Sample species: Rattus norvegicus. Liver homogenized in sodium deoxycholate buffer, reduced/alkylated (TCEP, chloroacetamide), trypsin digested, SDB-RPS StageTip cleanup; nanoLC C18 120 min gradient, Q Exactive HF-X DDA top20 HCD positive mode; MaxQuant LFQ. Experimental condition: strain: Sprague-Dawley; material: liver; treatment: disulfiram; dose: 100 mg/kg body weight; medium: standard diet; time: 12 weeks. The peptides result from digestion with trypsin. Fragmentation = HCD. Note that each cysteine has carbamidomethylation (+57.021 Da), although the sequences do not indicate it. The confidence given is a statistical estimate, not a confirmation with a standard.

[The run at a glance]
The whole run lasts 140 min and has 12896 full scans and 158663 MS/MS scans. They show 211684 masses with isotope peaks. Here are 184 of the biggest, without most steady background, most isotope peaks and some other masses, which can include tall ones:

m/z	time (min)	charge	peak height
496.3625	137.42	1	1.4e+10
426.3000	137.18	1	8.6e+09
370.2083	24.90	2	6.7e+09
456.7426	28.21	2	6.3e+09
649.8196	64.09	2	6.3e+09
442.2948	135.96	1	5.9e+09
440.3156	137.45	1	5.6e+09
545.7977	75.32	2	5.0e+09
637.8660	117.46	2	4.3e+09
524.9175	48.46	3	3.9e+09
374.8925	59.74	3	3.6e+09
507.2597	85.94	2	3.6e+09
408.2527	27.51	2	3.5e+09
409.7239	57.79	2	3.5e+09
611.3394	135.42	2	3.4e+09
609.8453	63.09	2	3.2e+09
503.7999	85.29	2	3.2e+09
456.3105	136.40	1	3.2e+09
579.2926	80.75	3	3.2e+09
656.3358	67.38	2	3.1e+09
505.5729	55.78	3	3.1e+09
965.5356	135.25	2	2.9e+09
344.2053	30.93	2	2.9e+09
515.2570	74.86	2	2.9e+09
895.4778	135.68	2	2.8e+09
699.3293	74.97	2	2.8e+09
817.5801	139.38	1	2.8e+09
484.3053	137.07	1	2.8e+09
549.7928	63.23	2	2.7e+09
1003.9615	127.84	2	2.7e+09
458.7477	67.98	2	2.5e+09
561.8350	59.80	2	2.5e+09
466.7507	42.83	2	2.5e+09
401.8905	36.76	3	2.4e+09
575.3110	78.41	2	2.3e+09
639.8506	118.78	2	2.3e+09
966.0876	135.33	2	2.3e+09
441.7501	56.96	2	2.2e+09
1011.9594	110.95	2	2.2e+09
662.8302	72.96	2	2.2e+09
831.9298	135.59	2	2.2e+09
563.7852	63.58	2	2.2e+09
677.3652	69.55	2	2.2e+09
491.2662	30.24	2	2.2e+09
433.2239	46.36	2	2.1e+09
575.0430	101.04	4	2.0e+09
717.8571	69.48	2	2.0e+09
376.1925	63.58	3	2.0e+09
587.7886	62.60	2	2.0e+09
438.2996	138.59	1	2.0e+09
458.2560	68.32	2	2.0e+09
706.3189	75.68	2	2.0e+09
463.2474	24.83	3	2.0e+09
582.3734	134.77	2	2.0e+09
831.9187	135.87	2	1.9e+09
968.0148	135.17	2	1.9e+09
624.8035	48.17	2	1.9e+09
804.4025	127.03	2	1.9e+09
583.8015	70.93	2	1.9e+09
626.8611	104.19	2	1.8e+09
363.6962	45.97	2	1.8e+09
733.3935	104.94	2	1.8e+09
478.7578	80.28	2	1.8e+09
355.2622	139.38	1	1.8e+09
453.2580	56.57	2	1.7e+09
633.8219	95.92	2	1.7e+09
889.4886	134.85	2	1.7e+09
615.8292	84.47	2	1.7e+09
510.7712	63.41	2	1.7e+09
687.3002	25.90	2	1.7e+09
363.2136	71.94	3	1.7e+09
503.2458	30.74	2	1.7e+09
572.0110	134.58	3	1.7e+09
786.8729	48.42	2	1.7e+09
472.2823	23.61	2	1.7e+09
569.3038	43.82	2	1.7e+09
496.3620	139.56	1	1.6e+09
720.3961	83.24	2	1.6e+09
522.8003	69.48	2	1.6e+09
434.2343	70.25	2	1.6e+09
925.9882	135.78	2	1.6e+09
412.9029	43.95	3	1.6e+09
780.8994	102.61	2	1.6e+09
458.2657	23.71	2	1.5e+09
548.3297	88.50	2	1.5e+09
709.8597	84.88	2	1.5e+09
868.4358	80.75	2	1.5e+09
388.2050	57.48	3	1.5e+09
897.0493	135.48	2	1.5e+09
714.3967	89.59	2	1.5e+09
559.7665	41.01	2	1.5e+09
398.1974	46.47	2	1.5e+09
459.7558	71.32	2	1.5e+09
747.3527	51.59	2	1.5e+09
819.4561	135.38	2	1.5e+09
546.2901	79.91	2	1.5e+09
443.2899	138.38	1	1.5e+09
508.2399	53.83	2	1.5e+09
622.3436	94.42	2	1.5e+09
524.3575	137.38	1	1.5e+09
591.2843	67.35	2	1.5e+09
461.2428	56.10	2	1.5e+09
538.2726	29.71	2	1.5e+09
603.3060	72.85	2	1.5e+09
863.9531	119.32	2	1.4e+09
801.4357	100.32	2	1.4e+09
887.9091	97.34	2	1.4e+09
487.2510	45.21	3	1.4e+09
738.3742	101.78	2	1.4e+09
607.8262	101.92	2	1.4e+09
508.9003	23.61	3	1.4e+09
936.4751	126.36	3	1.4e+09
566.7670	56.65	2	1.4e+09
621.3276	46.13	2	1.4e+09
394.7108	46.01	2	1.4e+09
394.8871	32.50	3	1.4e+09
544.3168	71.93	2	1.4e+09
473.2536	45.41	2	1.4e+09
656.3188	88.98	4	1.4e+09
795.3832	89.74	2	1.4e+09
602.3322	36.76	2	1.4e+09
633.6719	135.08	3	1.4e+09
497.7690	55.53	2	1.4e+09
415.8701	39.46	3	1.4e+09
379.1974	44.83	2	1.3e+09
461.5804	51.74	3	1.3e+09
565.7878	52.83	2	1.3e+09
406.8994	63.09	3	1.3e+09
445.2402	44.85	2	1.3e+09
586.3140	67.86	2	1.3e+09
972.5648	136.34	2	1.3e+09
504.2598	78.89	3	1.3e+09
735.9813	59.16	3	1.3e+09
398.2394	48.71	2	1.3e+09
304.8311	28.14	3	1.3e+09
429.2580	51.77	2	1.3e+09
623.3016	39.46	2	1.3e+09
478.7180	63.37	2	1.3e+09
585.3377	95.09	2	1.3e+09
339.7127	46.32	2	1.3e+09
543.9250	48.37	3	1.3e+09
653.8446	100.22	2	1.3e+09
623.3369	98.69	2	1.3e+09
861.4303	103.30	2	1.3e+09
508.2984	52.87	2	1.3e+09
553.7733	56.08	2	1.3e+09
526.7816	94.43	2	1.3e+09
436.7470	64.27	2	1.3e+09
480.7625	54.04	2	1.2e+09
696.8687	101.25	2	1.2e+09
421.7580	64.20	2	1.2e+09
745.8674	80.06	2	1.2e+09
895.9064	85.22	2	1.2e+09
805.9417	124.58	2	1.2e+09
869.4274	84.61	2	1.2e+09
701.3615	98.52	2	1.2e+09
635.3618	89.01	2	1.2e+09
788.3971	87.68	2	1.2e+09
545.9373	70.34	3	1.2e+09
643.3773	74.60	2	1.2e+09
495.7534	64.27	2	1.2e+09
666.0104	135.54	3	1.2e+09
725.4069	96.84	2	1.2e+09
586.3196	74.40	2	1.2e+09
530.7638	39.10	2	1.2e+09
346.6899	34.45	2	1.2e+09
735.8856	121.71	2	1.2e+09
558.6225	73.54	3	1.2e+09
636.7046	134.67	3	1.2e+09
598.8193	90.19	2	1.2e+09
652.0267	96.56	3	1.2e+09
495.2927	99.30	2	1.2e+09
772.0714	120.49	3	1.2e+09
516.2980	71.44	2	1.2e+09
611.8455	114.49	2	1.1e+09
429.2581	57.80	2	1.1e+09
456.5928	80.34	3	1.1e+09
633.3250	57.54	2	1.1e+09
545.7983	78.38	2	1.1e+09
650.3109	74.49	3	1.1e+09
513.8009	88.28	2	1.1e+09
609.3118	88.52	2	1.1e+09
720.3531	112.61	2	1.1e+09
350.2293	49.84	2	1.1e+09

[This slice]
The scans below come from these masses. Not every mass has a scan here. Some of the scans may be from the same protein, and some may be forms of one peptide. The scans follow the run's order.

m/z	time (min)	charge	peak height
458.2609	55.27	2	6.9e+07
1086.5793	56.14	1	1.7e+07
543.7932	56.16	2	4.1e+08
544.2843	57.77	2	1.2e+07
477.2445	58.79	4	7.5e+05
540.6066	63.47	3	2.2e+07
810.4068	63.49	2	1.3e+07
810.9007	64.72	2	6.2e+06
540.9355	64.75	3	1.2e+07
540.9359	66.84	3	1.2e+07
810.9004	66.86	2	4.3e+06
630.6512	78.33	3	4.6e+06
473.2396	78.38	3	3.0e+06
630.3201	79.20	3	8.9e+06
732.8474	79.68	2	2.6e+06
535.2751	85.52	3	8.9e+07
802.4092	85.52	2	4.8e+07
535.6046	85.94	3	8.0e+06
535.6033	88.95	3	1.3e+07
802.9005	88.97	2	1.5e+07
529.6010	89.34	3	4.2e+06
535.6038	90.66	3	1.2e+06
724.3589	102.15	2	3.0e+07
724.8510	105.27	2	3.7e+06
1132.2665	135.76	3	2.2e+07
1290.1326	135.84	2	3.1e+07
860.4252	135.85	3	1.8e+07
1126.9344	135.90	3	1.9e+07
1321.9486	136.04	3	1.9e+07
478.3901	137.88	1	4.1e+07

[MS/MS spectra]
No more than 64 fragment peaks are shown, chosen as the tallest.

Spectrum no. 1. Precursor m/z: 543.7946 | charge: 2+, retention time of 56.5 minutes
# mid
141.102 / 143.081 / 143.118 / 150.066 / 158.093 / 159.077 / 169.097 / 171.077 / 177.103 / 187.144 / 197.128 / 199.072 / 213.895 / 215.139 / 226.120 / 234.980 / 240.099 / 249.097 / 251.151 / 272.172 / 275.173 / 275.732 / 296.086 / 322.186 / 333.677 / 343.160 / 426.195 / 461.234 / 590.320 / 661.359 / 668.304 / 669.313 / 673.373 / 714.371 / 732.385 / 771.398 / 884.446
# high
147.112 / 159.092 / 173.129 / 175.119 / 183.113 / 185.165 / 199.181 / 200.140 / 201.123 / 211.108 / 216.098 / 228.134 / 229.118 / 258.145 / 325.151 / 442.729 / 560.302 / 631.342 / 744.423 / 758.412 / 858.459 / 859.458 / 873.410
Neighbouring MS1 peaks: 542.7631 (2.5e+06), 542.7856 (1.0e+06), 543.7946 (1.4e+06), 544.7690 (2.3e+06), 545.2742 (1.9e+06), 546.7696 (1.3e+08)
Shortlist: {"EVNLAVENAK": 0.99}
Annotation: 147.112 -> y1 | 200.140 -> y2-H2O | 201.123 -> a2 | 211.108 -> b2-H2O | 229.118 -> b2 | 325.151 -> b3-H2O | 343.160 -> b3 | 461.234 -> y4 | 560.302 -> y5 | 631.342 -> y6 | 744.423 -> y7 | 858.459 -> y8 | 859.458 -> y8 13C

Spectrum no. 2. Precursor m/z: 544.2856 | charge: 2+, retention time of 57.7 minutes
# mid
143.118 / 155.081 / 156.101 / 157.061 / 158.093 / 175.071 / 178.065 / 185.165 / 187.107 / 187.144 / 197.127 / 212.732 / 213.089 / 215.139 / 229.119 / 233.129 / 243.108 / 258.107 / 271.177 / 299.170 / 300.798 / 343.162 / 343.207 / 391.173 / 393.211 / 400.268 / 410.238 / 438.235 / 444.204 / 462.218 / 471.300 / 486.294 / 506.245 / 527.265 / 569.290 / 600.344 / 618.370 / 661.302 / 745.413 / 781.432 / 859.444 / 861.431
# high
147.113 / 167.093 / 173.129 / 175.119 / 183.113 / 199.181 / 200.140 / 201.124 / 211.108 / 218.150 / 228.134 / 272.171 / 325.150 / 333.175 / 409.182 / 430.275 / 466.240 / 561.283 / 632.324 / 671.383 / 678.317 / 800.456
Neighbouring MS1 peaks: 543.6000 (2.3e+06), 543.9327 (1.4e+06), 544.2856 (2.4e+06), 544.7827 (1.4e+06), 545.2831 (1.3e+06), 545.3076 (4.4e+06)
Relative to scan 1, this peptide measures about 0.98 Da heavier. Shared peaks include that scan's b2, b3 and y1. Shifted by that mass: scan 1's y4 to 462.218, y5 to 561.283, y6 to 632.324, y7 to 745.413, y8 to 859.444.
Shortlist: {"EVNLAVEN[Deamidated]AK": 0.99}
Annotation: 147.113 -> y1 | 200.140 -> y2-H2O | 201.124 -> a2 | 211.108 -> b2-H2O | 218.150 -> y2 | 229.119 -> b2 | 299.170 -> internal NLA | 325.150 -> b3-H2O | 333.175 -> y3 | 343.162 -> b3 | 438.235 -> b4-H2O | 444.204 -> y4-H2O | 462.218 -> y4 | 561.283 -> y5 | 632.324 -> y6 | 745.413 -> y7 | 859.444 -> y8

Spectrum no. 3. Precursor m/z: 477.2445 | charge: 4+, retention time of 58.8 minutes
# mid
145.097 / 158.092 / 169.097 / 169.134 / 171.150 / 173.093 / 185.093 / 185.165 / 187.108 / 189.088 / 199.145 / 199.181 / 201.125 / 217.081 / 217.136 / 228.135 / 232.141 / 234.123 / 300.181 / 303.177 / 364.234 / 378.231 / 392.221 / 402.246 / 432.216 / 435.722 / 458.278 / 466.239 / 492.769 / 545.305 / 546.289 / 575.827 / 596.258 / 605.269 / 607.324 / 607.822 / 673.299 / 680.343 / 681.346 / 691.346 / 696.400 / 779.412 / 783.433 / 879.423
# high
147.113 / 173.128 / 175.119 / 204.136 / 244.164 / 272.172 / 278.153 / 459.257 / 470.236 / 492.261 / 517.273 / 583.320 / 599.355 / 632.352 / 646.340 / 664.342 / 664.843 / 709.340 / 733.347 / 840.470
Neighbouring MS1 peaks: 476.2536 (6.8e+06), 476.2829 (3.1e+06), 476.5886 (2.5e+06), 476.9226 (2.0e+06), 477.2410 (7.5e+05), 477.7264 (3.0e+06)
Shortlist: {"ERRDEIAIM[Oxidation]ETINNGK isolated at M+1": 0.70}
Annotation: 147.113 -> y1 | 187.108 -> y2-NH3 | 204.136 -> y2 | 432.216 -> y4 | 435.722 -> b7++ | 492.261 -> b8++ | 545.305 -> y5 | 646.340 -> y6

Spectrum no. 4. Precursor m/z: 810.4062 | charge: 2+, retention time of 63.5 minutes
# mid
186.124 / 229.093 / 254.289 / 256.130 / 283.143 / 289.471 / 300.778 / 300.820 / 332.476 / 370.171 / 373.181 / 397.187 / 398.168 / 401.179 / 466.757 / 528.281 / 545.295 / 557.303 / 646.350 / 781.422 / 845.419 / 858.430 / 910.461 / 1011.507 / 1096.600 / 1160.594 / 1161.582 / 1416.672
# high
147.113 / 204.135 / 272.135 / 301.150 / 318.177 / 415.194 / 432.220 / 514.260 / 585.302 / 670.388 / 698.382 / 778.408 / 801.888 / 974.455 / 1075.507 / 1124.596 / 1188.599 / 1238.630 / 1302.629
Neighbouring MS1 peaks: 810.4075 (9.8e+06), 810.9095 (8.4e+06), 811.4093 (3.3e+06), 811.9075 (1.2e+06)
Shortlist: {"RDEIAIM[Oxidation]ETINNGK": 0.99}
Annotation: 147.113 -> y1 | 186.124 -> y2-H2O | 204.135 -> y2 | 229.093 -> internal NN | 272.135 -> b2 | 301.150 -> y3-NH3 | 318.177 -> y3 | 373.181 -> a3 | 401.179 -> b3 | 415.194 -> y4-NH3 | 432.220 -> y4 | 514.260 -> b4 | 528.281 -> y5-NH3 | 557.303 -> a5 | 585.302 -> b5 | 646.350 -> y6 | 670.388 -> a6 | 698.382 -> b6 | 778.408 -> parent-CH4SO++ | 781.422 -> b7-CH4SO | 801.888 -> parent-NH3++ | 845.419 -> b7 | 858.430 -> y8-CH4SO | 910.461 -> b8-CH4SO | 974.455 -> b8 | 1011.507 -> b9-CH4SO | 1075.507 -> b9 | 1124.596 -> b10-CH4SO | 1160.594 -> a10 | 1188.599 -> b10 | 1238.630 -> b11-CH4SO | 1302.629 -> b11 | 1416.672 -> b12

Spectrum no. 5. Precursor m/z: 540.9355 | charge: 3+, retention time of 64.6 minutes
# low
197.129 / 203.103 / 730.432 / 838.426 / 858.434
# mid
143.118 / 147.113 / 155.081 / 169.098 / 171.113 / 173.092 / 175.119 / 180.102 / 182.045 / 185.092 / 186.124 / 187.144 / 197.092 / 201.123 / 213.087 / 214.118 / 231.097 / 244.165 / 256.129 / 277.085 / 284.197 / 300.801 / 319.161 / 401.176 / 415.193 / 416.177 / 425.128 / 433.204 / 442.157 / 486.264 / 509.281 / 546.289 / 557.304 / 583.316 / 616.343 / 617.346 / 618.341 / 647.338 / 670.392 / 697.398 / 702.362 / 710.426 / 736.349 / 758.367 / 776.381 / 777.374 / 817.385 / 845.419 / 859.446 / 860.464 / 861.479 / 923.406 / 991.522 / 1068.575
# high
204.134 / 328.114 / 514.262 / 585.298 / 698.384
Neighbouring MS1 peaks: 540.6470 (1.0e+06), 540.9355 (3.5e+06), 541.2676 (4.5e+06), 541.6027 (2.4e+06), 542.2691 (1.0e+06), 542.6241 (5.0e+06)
Compared with scan 4, the neutral mass is about 0.99 Da heavier. Recurring here: that scan's b3, b4, b5, b6, b7, y1 and y2. Moved by the same mass: that scan's y3 to 319.161, y4 to 433.204, y6 to 647.338.
Shortlist: {"RDEIAIM[Oxidation]ETINN[Deamidated]GK": 0.99}
Annotation: 147.113 -> y1 | 186.124 -> y2-H2O | 203.103 -> internal ET-CO | 204.134 -> y2 | 213.087 -> internal ET-H2O | 231.097 -> internal ET | 277.085 -> internal M[Oxidation]E | 319.161 -> y3 | 401.176 -> b3 | 415.193 -> y4-H2O | 416.177 -> y4-NH3 | 433.204 -> y4 | 486.264 -> a4 | 514.262 -> b4 | 546.289 -> y5 | 557.304 -> a5 | 585.298 -> b5 | 647.338 -> y6 | 670.392 -> a6 | 698.384 -> b6 | 758.367 -> y7-H2O | 776.381 -> y7 | 845.419 -> b7 | 923.406 -> y8

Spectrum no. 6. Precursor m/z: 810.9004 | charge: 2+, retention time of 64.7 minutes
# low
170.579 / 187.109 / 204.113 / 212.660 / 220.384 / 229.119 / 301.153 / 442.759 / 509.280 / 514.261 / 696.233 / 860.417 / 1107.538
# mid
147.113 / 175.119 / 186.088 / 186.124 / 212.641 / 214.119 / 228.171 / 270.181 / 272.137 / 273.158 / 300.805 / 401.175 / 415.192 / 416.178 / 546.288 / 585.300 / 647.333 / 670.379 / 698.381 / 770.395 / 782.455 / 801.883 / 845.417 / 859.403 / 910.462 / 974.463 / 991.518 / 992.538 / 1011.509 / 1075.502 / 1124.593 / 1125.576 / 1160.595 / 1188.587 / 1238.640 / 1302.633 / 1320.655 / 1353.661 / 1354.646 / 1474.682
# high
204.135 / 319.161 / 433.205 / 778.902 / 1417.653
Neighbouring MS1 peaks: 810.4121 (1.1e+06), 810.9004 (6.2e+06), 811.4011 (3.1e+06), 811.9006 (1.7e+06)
Same neutral mass as scan 5, at another charge and at about the same time. Shared peaks include that scan's b6, b7, y1, y2, y3, y4, y5 and y6.
Shortlist: {"RDEIAIM[Oxidation]ETINN[Deamidated]GK": 0.99}
Annotation: 147.113 -> y1 | 186.124 -> y2-H2O | 187.109 -> y2-NH3 | 204.135 -> y2 | 272.137 -> b2 | 301.153 -> y3-H2O | 319.161 -> y3 | 401.175 -> b3 | 415.192 -> y4-H2O | 416.178 -> y4-NH3 | 433.205 -> y4 | 514.261 -> b4 | 546.288 -> y5 | 585.300 -> b5 | 647.333 -> y6 | 698.381 -> b6 | 778.902 -> parent-CH4SO++ | 801.883 -> parent-H2O++ | 845.417 -> b7 | 910.462 -> b8-CH4SO | 974.463 -> b8 | 1011.509 -> b9-CH4SO | 1075.502 -> b9 | 1107.538 -> y10 | 1124.593 -> b10-CH4SO | 1160.595 -> a10 | 1188.587 -> b10 | 1238.640 -> b11-CH4SO | 1302.633 -> b11 | 1353.661 -> b12-CH4SO | 1417.653 -> b12 | 1474.682 -> b13

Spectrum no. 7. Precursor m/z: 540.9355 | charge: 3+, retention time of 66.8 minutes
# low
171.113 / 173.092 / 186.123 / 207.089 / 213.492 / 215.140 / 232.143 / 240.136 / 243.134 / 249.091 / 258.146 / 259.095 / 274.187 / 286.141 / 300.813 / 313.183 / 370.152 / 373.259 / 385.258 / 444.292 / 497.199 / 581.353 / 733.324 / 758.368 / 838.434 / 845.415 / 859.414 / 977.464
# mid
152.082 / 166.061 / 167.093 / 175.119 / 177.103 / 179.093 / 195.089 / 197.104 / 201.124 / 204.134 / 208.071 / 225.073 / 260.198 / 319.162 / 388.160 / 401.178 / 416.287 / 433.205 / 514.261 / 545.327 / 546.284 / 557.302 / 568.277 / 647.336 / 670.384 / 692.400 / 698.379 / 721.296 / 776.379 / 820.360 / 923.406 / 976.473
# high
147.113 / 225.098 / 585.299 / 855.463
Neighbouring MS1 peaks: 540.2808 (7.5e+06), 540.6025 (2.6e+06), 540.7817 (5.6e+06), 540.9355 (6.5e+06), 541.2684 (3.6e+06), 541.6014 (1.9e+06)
Same precursor as scan 5, but 2 min later. Recurring here: that scan's y1, y2, y3, y4, y5, y6, y7 and y8.
Shortlist: {"RDEIAIM[Oxidation]ETINN[Deamidated]GK": 0.99}
Annotation: 147.113 -> y1 | 186.123 -> y2-H2O | 204.134 -> y2 | 319.162 -> y3 | 401.178 -> b3 | 433.205 -> y4 | 514.261 -> b4 | 546.284 -> y5 | 557.302 -> a5 | 568.277 -> b5-NH3 | 585.299 -> b5 | 647.336 -> y6 | 670.384 -> a6 | 698.379 -> b6 | 758.368 -> y7-H2O | 776.379 -> y7 | 845.415 -> b7 | 859.414 -> y8-CH4SO | 923.406 -> y8

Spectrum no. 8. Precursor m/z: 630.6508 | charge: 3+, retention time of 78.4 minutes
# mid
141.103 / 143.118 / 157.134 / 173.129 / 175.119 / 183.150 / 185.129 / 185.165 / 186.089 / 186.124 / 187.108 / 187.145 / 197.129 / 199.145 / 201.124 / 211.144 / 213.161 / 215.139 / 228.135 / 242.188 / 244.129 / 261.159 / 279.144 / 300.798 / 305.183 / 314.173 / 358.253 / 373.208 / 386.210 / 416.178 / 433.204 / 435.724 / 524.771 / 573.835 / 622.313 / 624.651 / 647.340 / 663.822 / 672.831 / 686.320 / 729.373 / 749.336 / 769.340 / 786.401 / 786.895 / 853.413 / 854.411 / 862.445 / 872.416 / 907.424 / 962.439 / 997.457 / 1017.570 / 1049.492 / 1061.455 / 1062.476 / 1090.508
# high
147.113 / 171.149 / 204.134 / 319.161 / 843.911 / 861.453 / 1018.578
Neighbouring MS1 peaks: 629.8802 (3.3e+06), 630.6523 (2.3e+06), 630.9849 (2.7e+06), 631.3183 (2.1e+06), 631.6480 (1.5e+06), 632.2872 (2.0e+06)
Against scan 6, the neutral mass is about 269.14 Da heavier. Shared peaks include that scan's y1, y2, y3, y4 and y6.
Shortlist: {"ERRDEIAIMETINN[Deamidated]GK": 0.99}
Annotation: 147.113 -> y1 | 157.134 -> internal IA-CO | 185.129 -> internal IA | 186.124 -> y2-H2O | 187.108 -> y2-NH3 | 187.145 -> internal TI-CO | 197.129 -> internal TI-H2O | 204.134 -> y2 | 215.139 -> internal TI | 228.135 -> internal IN | 279.144 -> b4++ | 314.173 -> internal EIA | 319.161 -> y3 | 416.178 -> y4-NH3 | 433.204 -> y4 | 435.724 -> b7++ | 622.313 -> b10++ | 624.651 -> parent-H2O+++ | 647.340 -> y6 | 663.822 -> b11-H2O++ | 672.831 -> b11++ | 686.320 -> b5 | 729.373 -> b12++ | 786.401 -> b13++ | 843.911 -> b14++ | 853.413 -> b7-NH3 | 854.411 -> b7-NH3 13C | 872.416 -> b15++ | 907.424 -> y8

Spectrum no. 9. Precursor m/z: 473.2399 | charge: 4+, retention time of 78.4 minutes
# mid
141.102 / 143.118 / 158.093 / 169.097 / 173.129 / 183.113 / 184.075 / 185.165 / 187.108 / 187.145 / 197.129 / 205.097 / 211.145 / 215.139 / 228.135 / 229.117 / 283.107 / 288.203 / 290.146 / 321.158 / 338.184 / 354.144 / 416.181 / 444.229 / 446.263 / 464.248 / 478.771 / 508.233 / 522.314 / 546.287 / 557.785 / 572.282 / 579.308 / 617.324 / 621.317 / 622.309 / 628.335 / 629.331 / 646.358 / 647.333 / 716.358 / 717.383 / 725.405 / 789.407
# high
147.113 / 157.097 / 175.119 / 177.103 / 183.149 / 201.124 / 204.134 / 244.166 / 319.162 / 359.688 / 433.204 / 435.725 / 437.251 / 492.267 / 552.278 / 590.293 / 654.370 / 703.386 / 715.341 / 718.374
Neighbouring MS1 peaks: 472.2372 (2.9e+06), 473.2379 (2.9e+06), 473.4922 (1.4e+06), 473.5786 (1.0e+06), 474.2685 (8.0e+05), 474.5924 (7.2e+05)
The same neutral mass as scan 8, at another charge and at about the same time. Shared peaks include that scan's b7++, b10++, y1, y2, y3, y4 and y6.
Shortlist: {"ERRDEIAIMETINN[Deamidated]GK": 0.98}
Annotation: 147.113 -> y1 | 187.108 -> y2-NH3 | 204.134 -> y2 | 319.162 -> y3 | 416.181 -> y4-NH3 | 433.204 -> y4 | 435.725 -> b7++ | 492.267 -> b8++ | 546.287 -> y5 | 557.785 -> b9++ | 622.309 -> b10++ | 629.331 -> y6-H2O | 647.333 -> y6

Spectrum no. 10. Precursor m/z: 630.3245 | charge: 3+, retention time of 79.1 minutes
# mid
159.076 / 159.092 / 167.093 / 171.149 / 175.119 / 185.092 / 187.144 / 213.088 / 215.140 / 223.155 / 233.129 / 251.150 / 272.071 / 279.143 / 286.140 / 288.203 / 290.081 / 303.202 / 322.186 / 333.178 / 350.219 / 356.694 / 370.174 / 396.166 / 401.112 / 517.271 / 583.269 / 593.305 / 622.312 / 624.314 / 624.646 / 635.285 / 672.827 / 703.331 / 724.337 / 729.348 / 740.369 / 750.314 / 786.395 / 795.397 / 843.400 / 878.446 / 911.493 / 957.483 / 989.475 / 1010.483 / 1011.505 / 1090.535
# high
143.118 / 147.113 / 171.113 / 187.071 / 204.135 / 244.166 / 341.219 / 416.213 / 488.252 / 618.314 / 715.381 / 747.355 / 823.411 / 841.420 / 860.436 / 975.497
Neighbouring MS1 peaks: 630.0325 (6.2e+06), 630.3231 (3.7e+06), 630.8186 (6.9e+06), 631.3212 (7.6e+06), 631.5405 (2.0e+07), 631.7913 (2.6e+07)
Against scan 9, the neutral mass is about 0.98 Da lighter. Shared peaks include that scan's b10++, y1 and y2.
Shortlist: {"ERRDEIAIMETINNGK": 0.90}
Annotation: 147.113 -> y1 | 204.135 -> y2 | 279.143 -> b4++ | 622.312 -> b10++ | 624.314 -> parent-H2O+++ | 624.646 -> parent-NH3+++ | 672.827 -> b11++ | 786.395 -> b13++
Likely co-fragmented peptide: GLDPYNM[Oxidation]LPPK [z=2] - 171.113 -> b2 | 244.166 -> y2 | 286.140 -> b3 | 341.219 -> y3 | 715.381 -> y6 | 878.446 -> y7 | 975.497 -> y8

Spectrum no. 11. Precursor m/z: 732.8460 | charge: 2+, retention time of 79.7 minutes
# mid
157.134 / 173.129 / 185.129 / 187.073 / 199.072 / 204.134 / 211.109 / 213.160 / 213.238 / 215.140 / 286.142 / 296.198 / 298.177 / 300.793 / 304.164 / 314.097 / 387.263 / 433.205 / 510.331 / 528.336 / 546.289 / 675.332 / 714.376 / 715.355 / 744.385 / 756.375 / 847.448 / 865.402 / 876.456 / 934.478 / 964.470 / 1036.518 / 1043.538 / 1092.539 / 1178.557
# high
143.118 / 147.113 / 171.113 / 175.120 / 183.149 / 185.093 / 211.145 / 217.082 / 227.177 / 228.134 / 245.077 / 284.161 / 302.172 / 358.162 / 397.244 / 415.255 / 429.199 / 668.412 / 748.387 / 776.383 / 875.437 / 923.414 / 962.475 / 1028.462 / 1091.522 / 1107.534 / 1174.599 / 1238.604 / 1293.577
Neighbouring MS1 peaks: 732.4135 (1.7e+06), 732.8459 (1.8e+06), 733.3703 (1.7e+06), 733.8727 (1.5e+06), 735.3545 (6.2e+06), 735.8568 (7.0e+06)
Against scan 5, this peptide measures about 156.11 Da lighter. The peaks in common include scan 5's y1, y2, y4, y5, y7 and y8. Shifted by that mass: scan 5's b3 to 245.077 (b2 here), b4 to 358.162 (b3 here), b5 to 429.199 (b4 here).
Shortlist: {"DEIAIM[Oxidation]ETINN[Deamidated]GK": 0.90, "DEIAIM[Oxidation]ETIN[Deamidated]NGK": 0.05}
Localization is not certain.
Annotation for the first candidate: 147.113 -> y1 | 204.134 -> y2 | 217.082 -> a2 | 245.077 -> b2 | 358.162 -> b3 | 429.199 -> b4 | 433.205 -> y4 | 546.289 -> y5 | 675.332 -> y12++ | 776.383 -> y7 | 923.414 -> y8 | 1043.538 -> y10-CH4SO | 1107.534 -> y10

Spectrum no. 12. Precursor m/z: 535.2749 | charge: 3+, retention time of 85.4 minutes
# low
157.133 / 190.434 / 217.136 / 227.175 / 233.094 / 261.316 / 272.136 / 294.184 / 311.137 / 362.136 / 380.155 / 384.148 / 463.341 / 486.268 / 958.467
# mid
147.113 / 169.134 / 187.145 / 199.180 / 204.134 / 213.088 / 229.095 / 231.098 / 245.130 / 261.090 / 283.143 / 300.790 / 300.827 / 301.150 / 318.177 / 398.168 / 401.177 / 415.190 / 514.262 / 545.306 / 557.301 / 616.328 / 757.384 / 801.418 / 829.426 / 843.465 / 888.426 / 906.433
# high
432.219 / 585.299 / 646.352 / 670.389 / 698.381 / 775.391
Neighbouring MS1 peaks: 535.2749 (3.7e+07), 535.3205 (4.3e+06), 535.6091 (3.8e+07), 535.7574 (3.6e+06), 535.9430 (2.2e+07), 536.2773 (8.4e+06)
Against scan 4, this peptide measures about 15.99 Da lighter. Recurring here: scan 4's b4, b5, b6, y1, y2, y3, y4 and y6. Shifted by that mass: that scan's b7 to 829.426, b8 to 958.467.
Shortlist: {"RDEIAIMETINNGK": 0.99}
Annotation: 147.113 -> y1 | 204.134 -> y2 | 213.088 -> internal ET-H2O | 217.136 -> internal IM-CO | 229.095 -> internal NN | 231.098 -> internal ET | 233.094 -> internal ME-CO | 245.130 -> internal IM | 261.090 -> internal ME | 272.136 -> b2 | 301.150 -> y3-NH3 | 318.177 -> y3 | 362.136 -> internal MET | 384.148 -> b3-NH3 | 401.177 -> b3 | 415.190 -> y4-NH3 | 432.219 -> y4 | 486.268 -> a4 | 514.262 -> b4 | 545.306 -> y5 | 557.301 -> a5 | 585.299 -> b5 | 646.352 -> y6 | 670.389 -> a6 | 698.381 -> b6 | 757.384 -> y7-H2O | 775.391 -> y7 | 829.426 -> b7 | 888.426 -> y8-H2O | 906.433 -> y8 | 958.467 -> b8

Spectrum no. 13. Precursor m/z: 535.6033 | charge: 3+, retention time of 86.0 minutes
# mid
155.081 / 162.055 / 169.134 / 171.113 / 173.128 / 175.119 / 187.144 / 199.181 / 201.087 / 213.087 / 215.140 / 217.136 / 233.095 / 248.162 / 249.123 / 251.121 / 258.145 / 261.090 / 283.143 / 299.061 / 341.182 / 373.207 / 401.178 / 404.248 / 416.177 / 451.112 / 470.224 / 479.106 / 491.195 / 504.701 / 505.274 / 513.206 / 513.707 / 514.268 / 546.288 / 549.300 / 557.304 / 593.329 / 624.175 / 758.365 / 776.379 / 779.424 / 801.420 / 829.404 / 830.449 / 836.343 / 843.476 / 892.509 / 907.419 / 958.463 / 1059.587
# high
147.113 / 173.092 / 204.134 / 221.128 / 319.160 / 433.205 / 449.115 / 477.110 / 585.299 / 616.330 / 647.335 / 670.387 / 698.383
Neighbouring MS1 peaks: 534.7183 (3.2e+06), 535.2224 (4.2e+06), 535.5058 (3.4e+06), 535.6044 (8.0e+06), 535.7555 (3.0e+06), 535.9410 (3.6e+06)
Against scan 12, this peptide measures about 0.99 Da heavier. The peaks in common include scan 12's b3, b5, b6, b8, y1 and y2. Shifted by that mass: scan 12's y3 to 319.160, y4 to 433.205, y5 to 546.288, y6 to 647.335, y7 to 776.379.
Shortlist: {"RDEIAIMETINN[Deamidated]GK": 0.98}
Annotation: 147.113 -> y1 | 204.134 -> y2 | 249.123 -> b4-NH3++ | 319.160 -> y3 | 341.182 -> b6-NH3++ | 401.178 -> b3 | 416.177 -> y4-NH3 | 433.205 -> y4 | 546.288 -> y5 | 557.304 -> a5 | 585.299 -> b5 | 647.335 -> y6 | 670.387 -> a6 | 698.383 -> b6 | 758.365 -> y7-H2O | 776.379 -> y7 | 907.419 -> y8 | 958.463 -> b8

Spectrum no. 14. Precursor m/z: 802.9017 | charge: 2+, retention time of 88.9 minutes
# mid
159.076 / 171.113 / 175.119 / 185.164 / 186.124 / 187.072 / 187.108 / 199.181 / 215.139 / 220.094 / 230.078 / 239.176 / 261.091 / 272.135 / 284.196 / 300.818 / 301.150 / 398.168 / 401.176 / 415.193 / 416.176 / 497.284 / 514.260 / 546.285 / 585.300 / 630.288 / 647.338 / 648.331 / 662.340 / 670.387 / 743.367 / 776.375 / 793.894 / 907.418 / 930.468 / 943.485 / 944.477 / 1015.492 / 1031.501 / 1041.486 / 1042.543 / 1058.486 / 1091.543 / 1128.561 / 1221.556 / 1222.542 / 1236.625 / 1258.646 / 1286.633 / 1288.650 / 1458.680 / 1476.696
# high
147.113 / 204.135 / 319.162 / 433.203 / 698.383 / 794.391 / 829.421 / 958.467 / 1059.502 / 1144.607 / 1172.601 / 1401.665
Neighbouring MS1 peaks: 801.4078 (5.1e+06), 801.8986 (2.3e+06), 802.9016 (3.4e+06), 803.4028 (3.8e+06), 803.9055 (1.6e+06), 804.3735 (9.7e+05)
Same neutral mass as scan 13, at another charge, but 3 min later. The peaks in common include scan 13's y1, y2, y3, y4, y5, y6, y7 and y8.
Shortlist: {"RDEIAIMETINN[Deamidated]GK": 0.99}
Annotation: 147.113 -> y1 | 186.124 -> y2-H2O | 187.108 -> y2-NH3 | 204.135 -> y2 | 215.139 -> internal TI | 230.078 -> internal NN[Deamidated] | 261.091 -> internal ME | 272.135 -> b2 | 301.150 -> y3-H2O | 319.162 -> y3 | 401.176 -> b3 | 415.193 -> y4-H2O | 416.176 -> y4-NH3 | 433.203 -> y4 | 514.260 -> b4 | 546.285 -> y5 | 585.300 -> b5 | 647.338 -> y6 | 670.387 -> a6 | 698.383 -> b6 | 776.375 -> y7 | 793.894 -> parent-H2O++ | 794.391 -> parent-NH3++ | 829.421 -> b7 | 907.418 -> y8 | 930.468 -> a8 | 958.467 -> b8 | 1041.486 -> b9-H2O | 1059.502 -> b9 | 1091.543 -> y10 | 1144.607 -> a10 | 1172.601 -> b10 | 1258.646 -> a11 | 1286.633 -> b11 | 1401.665 -> b12 | 1458.680 -> b13

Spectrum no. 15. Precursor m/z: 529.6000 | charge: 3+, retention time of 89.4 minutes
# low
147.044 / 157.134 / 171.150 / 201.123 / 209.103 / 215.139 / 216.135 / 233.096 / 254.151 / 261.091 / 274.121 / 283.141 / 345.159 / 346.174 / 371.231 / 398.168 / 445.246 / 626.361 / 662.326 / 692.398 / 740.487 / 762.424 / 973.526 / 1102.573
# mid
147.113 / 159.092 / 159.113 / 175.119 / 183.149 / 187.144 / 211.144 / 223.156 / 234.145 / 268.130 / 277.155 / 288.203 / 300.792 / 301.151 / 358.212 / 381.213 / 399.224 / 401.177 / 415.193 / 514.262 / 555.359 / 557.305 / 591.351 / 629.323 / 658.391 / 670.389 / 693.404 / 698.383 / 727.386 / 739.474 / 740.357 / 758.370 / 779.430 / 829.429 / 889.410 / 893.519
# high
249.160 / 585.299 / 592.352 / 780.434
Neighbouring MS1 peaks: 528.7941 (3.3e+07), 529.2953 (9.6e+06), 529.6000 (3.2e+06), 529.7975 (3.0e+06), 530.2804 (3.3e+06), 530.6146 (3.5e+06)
Against scan 12, this peptide measures about 17.02 Da lighter. The peaks in common include that scan's b3, b4, b5, b6, b7 and y1. Shifted by that mass: that scan's y3 to 301.151, y4 to 415.193, y6 to 629.323, y7 to 758.370, y8 to 889.410.
Shortlist: {"RDEIAIMETINN[Ammonia-loss]GK": 0.55, "RDEIAIMETIN[Ammonia-loss]NGK": 0.15}
Localization is not certain.
Annotation for the first candidate: 147.113 -> y1 | 283.141 -> y3-H2O | 301.151 -> y3 | 398.168 -> y4-NH3 | 401.177 -> b3 | 415.193 -> y4 | 514.262 -> b4 | 557.305 -> a5 | 585.299 -> b5 | 629.323 -> y6 | 670.389 -> a6 | 698.383 -> b6 | 740.357 -> y7-H2O | 758.370 -> y7 | 829.429 -> b7 | 889.410 -> y8

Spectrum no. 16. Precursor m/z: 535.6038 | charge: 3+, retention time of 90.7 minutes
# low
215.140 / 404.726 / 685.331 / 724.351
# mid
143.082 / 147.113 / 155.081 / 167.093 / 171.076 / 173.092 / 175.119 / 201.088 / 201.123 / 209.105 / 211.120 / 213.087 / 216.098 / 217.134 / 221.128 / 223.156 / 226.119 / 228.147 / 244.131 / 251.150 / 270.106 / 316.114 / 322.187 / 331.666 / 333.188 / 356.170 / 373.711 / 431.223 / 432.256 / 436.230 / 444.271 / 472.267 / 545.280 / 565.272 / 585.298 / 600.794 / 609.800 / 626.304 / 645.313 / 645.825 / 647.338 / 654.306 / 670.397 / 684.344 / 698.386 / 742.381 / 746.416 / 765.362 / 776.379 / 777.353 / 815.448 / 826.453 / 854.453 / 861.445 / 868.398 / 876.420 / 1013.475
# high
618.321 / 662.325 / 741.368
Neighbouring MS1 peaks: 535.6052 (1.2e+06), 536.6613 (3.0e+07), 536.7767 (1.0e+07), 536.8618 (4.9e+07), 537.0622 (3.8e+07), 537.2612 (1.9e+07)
Shortlist: {"RDEIAIMETINN[Deamidated]GK": 0.45, "RDEIAIMETIN[Deamidated]NGK": 0.15}
Localization is not certain.
Annotation for the first candidate: 147.113 -> y1 | 585.298 -> b5 | 647.338 -> y6 | 698.386 -> b6 | 776.379 -> y7

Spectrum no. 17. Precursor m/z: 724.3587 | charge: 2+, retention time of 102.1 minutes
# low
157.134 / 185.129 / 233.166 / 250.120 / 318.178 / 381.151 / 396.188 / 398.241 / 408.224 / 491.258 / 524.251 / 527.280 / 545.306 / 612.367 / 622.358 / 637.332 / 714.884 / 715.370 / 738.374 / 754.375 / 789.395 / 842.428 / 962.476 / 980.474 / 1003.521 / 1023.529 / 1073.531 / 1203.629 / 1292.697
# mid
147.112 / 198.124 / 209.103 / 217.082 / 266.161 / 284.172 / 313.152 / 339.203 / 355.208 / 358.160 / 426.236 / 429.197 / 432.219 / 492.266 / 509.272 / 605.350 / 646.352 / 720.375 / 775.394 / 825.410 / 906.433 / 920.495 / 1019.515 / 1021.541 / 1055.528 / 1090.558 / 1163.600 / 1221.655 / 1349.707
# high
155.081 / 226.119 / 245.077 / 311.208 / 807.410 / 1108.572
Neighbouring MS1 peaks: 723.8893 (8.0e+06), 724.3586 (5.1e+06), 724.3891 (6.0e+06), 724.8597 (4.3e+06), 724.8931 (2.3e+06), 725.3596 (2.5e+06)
Compared with scan 12, the neutral mass is about 156.10 Da lighter. The peaks in common include that scan's y1, y3, y4, y5, y6, y7 and y8. Shifted by that mass: that scan's b3 to 245.077 (b2 here), b4 to 358.160 (b3 here), b5 to 429.197 (b4 here).
Shortlist: {"DEIAIMETINNGK": 0.99}
Annotation: 147.112 -> y1 | 217.082 -> a2 | 245.077 -> b2 | 318.178 -> y3 | 358.160 -> b3 | 429.197 -> b4 | 432.219 -> y4 | 545.306 -> y5 | 646.352 -> y6 | 775.394 -> y7 | 906.433 -> y8 | 1019.515 -> y9 | 1073.531 -> y10-NH3 | 1090.558 -> y10 | 1203.629 -> y11

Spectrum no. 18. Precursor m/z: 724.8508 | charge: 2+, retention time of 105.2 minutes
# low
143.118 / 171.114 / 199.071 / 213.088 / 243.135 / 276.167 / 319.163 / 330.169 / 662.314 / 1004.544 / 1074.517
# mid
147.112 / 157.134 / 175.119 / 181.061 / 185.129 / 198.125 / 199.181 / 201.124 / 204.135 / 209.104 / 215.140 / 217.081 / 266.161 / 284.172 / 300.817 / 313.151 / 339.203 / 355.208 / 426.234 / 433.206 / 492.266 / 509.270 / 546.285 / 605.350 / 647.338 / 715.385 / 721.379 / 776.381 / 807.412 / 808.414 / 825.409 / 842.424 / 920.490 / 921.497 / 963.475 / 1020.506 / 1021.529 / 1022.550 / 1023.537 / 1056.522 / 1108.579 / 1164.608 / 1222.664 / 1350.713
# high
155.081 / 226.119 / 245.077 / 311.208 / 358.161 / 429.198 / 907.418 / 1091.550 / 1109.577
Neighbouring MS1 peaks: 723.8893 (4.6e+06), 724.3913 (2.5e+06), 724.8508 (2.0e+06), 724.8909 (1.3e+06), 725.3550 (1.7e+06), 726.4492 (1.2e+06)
Compared with scan 17, this peptide measures about 0.98 Da heavier. Recurring here: that scan's b2, b3, b4 and y1. Shifted by that mass: that scan's y3 to 319.163, y4 to 433.206, y5 to 546.285, y6 to 647.338, y7 to 776.381.
Shortlist: {"DEIAIMETINN[Deamidated]GK": 0.98}
Annotation: 147.112 -> y1 | 204.135 -> y2 | 217.081 -> a2 | 245.077 -> b2 | 319.163 -> y3 | 330.169 -> a3 | 358.161 -> b3 | 429.198 -> b4 | 433.206 -> y4 | 546.285 -> y5 | 647.338 -> y6 | 776.381 -> y7 | 907.418 -> y8 | 1020.506 -> y9 | 1074.517 -> y10-NH3 | 1091.550 -> y10

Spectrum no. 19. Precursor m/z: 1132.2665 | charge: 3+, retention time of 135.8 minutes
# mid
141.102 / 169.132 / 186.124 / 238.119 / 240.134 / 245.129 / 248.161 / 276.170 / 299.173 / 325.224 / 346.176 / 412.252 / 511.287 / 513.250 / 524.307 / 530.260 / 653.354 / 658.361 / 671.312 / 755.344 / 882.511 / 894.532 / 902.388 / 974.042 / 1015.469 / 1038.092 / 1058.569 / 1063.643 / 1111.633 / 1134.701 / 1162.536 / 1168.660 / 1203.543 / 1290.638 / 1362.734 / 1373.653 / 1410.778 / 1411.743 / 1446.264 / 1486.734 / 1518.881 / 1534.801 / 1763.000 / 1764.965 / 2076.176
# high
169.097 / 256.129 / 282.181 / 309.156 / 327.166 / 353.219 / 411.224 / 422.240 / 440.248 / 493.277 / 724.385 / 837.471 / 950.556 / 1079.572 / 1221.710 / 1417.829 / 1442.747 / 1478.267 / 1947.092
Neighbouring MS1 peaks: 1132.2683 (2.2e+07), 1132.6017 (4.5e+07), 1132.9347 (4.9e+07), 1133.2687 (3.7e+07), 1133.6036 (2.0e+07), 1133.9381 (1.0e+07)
Shortlist: {"SAPALACGNAM[Oxidation]IFKPSPFTPVSALLLAEIYTK": 0.99}
Annotation: 141.102 -> internal AP-CO | 169.097 -> internal AP | 238.119 -> b3-H2O | 240.134 -> internal APA | 245.129 -> internal PF | 248.161 -> y2 | 256.129 -> b3 | 276.170 -> internal FK | 282.181 -> internal PAL | 299.173 -> a4 | 309.156 -> b4-H2O | 327.166 -> b4 | 346.176 -> internal PFT | 353.219 -> internal APAL | 411.224 -> y3 | 412.252 -> a5 | 422.240 -> b5-H2O | 440.248 -> b5 | 493.277 -> b6-H2O | 511.287 -> b6 | 513.250 -> internal PALAC | 524.307 -> y4 | 530.260 -> internal PSPFT | 653.354 -> y5 | 671.312 -> b7 | 724.385 -> y6 | 837.471 -> y7 | 950.556 -> y8 | 974.042 -> y18++ | 1038.092 -> y19++ | 1063.643 -> y9 | 1079.572 -> y30+++ | 1111.633 -> y20++ | 1221.710 -> y11 | 1362.734 -> y25++ | 1417.829 -> y13 | 1442.747 -> y26++ | 1446.264 -> y27-CH4SO++ | 1478.267 -> y27++ | 1518.881 -> y14 | 1534.801 -> y28++ | 1763.000 -> y16 | 1947.092 -> y18

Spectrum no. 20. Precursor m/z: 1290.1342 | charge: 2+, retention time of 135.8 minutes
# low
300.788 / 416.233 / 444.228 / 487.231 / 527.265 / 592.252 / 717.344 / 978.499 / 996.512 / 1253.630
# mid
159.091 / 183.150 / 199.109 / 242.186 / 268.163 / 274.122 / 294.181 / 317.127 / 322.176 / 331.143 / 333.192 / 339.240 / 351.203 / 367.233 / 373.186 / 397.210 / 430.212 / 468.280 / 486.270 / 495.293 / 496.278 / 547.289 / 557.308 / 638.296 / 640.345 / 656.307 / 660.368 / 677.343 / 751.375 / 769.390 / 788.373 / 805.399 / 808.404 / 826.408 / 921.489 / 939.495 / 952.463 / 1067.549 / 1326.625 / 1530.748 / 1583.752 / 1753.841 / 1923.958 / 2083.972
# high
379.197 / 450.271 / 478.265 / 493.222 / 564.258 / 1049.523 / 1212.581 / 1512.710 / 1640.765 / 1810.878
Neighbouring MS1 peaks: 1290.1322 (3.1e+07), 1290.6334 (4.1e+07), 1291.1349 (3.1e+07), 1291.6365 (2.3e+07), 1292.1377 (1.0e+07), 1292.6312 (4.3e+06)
Shortlist: {"EPLGVCLGIGAWNYPFQIACWK": 0.99}
Annotation: 159.091 -> immonium W | 199.109 -> a2 | 268.163 -> internal PLG | 274.122 -> internal CL | 317.127 -> internal GVC | 322.176 -> b3-H2O | 331.143 -> internal CLG | 333.192 -> y2 | 367.233 -> internal PLGV | 373.186 -> internal PFQ | 379.197 -> b4-H2O | 397.210 -> b4 | 430.212 -> internal LGVC | 444.228 -> internal CLGI | 468.280 -> a5 | 478.265 -> b5-H2O | 486.270 -> internal PFQI | 493.222 -> y3 | 496.278 -> b5 | 527.265 -> internal PLGVC | 557.308 -> internal PFQIA | 564.258 -> y4 | 638.296 -> b6-H2O | 640.345 -> internal PLGVCL | 656.307 -> b6 | 677.343 -> y5 | 751.375 -> b7-H2O | 769.390 -> b7 | 788.373 -> y6-NH3 | 805.399 -> y6 | 808.404 -> b8-H2O | 826.408 -> b8 | 921.489 -> b9-H2O | 939.495 -> b9 | 952.463 -> y7 | 978.499 -> b10-H2O | 996.512 -> b10 | 1049.523 -> y8 | 1067.549 -> b11 | 1212.581 -> y9 | 1253.630 -> b12 | 1326.625 -> y10 | 1512.710 -> y11 | 1530.748 -> b14 | 1583.752 -> y12 | 1640.765 -> y13 | 1753.841 -> y14 | 1810.878 -> y15 | 1923.958 -> y16 | 2083.972 -> y17

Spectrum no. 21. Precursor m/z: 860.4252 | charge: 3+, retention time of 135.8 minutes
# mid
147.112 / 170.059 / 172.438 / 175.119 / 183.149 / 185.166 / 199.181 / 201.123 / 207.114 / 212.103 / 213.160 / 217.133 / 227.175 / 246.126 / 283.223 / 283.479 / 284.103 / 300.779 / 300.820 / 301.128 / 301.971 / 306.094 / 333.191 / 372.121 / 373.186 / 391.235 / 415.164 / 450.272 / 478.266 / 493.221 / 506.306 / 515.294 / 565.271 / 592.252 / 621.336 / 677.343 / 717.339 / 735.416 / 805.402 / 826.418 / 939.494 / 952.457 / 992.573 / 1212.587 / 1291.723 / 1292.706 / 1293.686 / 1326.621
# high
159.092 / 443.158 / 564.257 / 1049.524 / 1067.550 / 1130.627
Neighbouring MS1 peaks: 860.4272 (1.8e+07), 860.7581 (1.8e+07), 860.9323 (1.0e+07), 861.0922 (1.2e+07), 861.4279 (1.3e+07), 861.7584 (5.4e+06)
The same neutral mass as scan 20, in a different charge state and at about the same time. Shared peaks include scan 20's y3, y4, y5, y6, y7, y8, y9 and y10.
Shortlist: {"EPLGVCLGIGAWNYPFQIACWK": 0.99}
Annotation: 147.112 -> y1 | 159.092 -> immonium W | 301.128 -> internal WN | 333.191 -> y2 | 373.186 -> internal VCL | 478.266 -> b5-H2O | 493.221 -> y3 | 564.257 -> y4 | 677.343 -> y5 | 717.339 -> internal PFQIAC | 805.402 -> y6 | 826.418 -> b8 | 939.494 -> b9 | 952.457 -> y7 | 1049.524 -> y8 | 1067.550 -> b11 | 1212.587 -> y9 | 1326.621 -> y10

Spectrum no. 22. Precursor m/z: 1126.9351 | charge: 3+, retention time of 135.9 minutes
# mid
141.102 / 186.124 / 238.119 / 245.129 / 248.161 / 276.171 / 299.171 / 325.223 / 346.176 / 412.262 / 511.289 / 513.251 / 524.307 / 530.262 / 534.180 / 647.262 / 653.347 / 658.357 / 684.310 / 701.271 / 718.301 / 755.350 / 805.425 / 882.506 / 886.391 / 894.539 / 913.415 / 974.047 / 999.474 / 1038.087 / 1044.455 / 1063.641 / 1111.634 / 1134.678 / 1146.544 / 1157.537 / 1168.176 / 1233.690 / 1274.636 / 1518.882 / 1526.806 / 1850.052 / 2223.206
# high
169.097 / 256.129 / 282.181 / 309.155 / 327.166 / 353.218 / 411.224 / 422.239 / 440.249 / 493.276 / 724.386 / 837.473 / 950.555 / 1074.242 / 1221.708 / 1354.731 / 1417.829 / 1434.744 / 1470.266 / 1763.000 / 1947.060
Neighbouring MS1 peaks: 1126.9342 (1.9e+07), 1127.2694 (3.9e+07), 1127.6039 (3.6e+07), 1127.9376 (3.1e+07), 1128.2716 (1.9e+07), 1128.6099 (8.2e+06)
Relative to scan 19, this peptide measures about 15.99 Da lighter. Recurring here: that scan's y11, y13, y14, y16, y18, y18++, y19++ and y20++. Moved by the same mass, divided by the ion's charge: scan 19's y25++ to 1354.731, y26++ to 1434.744, y27++ to 1470.266, y28++ to 1526.806, y30+++ to 1074.242.
Shortlist: {"SAPALACGNAMIFKPSPFTPVSALLLAEIYTK": 0.99}
Annotation: 141.102 -> internal AP-CO | 169.097 -> internal AP | 238.119 -> b3-H2O | 245.129 -> internal MI | 248.161 -> y2 | 256.129 -> b3 | 276.171 -> internal FK | 282.181 -> internal PAL | 299.171 -> a4 | 309.155 -> b4-H2O | 327.166 -> b4 | 346.176 -> internal PFT | 353.218 -> internal APAL | 411.224 -> y3 | 422.239 -> b5-H2O | 440.249 -> b5 | 493.276 -> b6-H2O | 511.289 -> b6 | 513.251 -> internal PALAC | 524.307 -> y4 | 530.262 -> internal PSPFT | 653.347 -> y5 | 724.386 -> y6 | 837.473 -> y7 | 913.415 -> b10 | 950.555 -> y8 | 974.047 -> y18++ | 1038.087 -> y19++ | 1044.455 -> b11 | 1063.641 -> y9 | 1074.242 -> y30+++ | 1111.634 -> y20++ | 1134.678 -> y10 | 1157.537 -> b12 | 1168.176 -> y21++ | 1221.708 -> y11 | 1233.690 -> y22++ | 1354.731 -> y25++ | 1417.829 -> y13 | 1434.744 -> y26++ | 1470.266 -> y27++ | 1518.882 -> y14 | 1526.806 -> y28++ | 1763.000 -> y16 | 1850.052 -> y17 | 1947.060 -> y18

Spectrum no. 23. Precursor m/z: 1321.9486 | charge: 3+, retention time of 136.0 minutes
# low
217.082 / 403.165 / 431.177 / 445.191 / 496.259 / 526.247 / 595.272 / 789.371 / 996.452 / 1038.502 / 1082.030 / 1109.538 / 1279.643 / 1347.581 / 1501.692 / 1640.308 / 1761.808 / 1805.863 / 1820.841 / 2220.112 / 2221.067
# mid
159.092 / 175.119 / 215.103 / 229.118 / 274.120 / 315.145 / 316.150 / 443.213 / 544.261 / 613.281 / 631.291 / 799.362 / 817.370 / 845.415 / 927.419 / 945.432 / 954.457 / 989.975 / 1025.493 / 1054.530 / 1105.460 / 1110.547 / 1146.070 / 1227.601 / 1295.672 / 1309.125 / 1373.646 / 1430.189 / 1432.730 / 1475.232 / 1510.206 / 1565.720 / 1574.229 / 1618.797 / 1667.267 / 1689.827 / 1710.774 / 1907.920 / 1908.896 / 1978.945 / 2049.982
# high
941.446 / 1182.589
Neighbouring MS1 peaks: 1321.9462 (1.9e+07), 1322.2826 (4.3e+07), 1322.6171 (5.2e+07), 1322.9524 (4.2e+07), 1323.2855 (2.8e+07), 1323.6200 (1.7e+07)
Shortlist: {"LDVDTSWQCLEYYAGLAASMAGEHIQLPGGSFGYTR": 0.99}
Annotation: 159.092 -> immonium W | 175.119 -> y1 | 215.103 -> internal DV | 217.082 -> internal DT | 229.118 -> b2 | 274.120 -> internal SW | 315.145 -> internal WQ | 316.150 -> internal VDT | 403.165 -> internal CLE | 431.177 -> internal DVDT | 443.213 -> b4 | 526.247 -> b5-H2O | 544.261 -> b5 | 613.281 -> b6-H2O | 631.291 -> b6 | 789.371 -> a7 | 799.362 -> b7-H2O | 817.370 -> b7 | 845.415 -> y16++ | 927.419 -> b8-H2O | 941.446 -> y9 | 945.432 -> b8 | 954.457 -> y18++ | 989.975 -> y19++ | 1025.493 -> y20++ | 1054.530 -> y10 | 1082.030 -> y21++ | 1105.460 -> b9 | 1110.547 -> y22++ | 1146.070 -> y23++ | 1182.589 -> y11 | 1227.601 -> y24++ | 1295.672 -> y12 | 1309.125 -> y25++ | 1347.581 -> b11 | 1373.646 -> y26++ | 1430.189 -> y27++ | 1432.730 -> y13 | 1501.692 -> y28-NH3++ | 1510.206 -> y28++ | 1565.720 -> y29-NH3++ | 1574.229 -> y29++ | 1618.797 -> y15 | 1667.267 -> y30++ | 1689.827 -> y16 | 1710.774 -> y31++ | 1907.920 -> y18 | 1978.945 -> y19 | 2049.982 -> y20

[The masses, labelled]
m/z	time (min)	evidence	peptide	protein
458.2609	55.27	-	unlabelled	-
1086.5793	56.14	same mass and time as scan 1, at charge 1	EVNLAVENAK	Aldh9a1
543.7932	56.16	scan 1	EVNLAVENAK	Aldh9a1
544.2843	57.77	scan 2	EVNLAVEN[Deamidated]AK	Aldh9a1
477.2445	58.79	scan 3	ERRDEIAIM[Oxidation]ETINNGK isolated at M+1 (uncertain)	Aldh9a1, if the peptide is right
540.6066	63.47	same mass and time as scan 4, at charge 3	RDEIAIM[Oxidation]ETINNGK	Aldh9a1
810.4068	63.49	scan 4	RDEIAIM[Oxidation]ETINNGK	Aldh9a1
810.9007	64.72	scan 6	RDEIAIM[Oxidation]ETINN[Deamidated]GK	Aldh9a1
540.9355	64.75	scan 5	RDEIAIM[Oxidation]ETINN[Deamidated]GK	Aldh9a1
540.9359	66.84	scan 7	RDEIAIM[Oxidation]ETINN[Deamidated]GK	Aldh9a1
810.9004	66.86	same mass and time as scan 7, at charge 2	RDEIAIM[Oxidation]ETINN[Deamidated]GK	Aldh9a1
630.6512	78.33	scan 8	ERRDEIAIMETINN[Deamidated]GK	Aldh9a1
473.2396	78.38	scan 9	ERRDEIAIMETINN[Deamidated]GK	Aldh9a1
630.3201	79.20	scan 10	ERRDEIAIMETINNGK	Aldh9a1
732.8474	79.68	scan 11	DEIAIM[Oxidation]ETINN[Deamidated]GK (site uncertain)	Aldh9a1
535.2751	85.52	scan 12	RDEIAIMETINNGK	Aldh9a1
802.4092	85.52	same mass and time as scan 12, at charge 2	RDEIAIMETINNGK	Aldh9a1
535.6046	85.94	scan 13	RDEIAIMETINN[Deamidated]GK	Aldh9a1
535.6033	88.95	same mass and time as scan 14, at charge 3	RDEIAIMETINN[Deamidated]GK	Aldh9a1
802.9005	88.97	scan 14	RDEIAIMETINN[Deamidated]GK	Aldh9a1
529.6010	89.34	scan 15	RDEIAIMETINN[Ammonia-loss]GK (uncertain)	Aldh9a1, if the peptide is right
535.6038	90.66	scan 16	RDEIAIMETINN[Deamidated]GK (only a guess)	Aldh9a1, if the peptide is right
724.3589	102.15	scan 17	DEIAIMETINNGK	Aldh9a1
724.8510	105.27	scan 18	DEIAIMETINN[Deamidated]GK	Aldh9a1
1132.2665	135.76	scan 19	SAPALACGNAM[Oxidation]IFKPSPFTPVSALLLAEIYTK	Aldh9a1
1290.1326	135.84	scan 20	EPLGVCLGIGAWNYPFQIACWK	Aldh9a1
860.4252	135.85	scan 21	EPLGVCLGIGAWNYPFQIACWK	Aldh9a1
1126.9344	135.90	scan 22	SAPALACGNAMIFKPSPFTPVSALLLAEIYTK	Aldh9a1
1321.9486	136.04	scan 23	LDVDTSWQCLEYYAGLAASMAGEHIQLPGGSFGYTR	Aldh9a1
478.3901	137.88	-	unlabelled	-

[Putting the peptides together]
- Scans 1, 2, 4, 5, 6, 7, 8, 9, 10, 11, 12, 13, 14, 17, 18, 19, 20, 21, 22 and 23: 7 peptides of 4-trimethylaminobutyraldehyde dehydrogenase (Aldh9a1, Q9JLJ3). These scans cover residues 50-59, 86-101, 108-143 and 145-198 of its 494 residues. Scans 3, 15 and 16 may belong here too.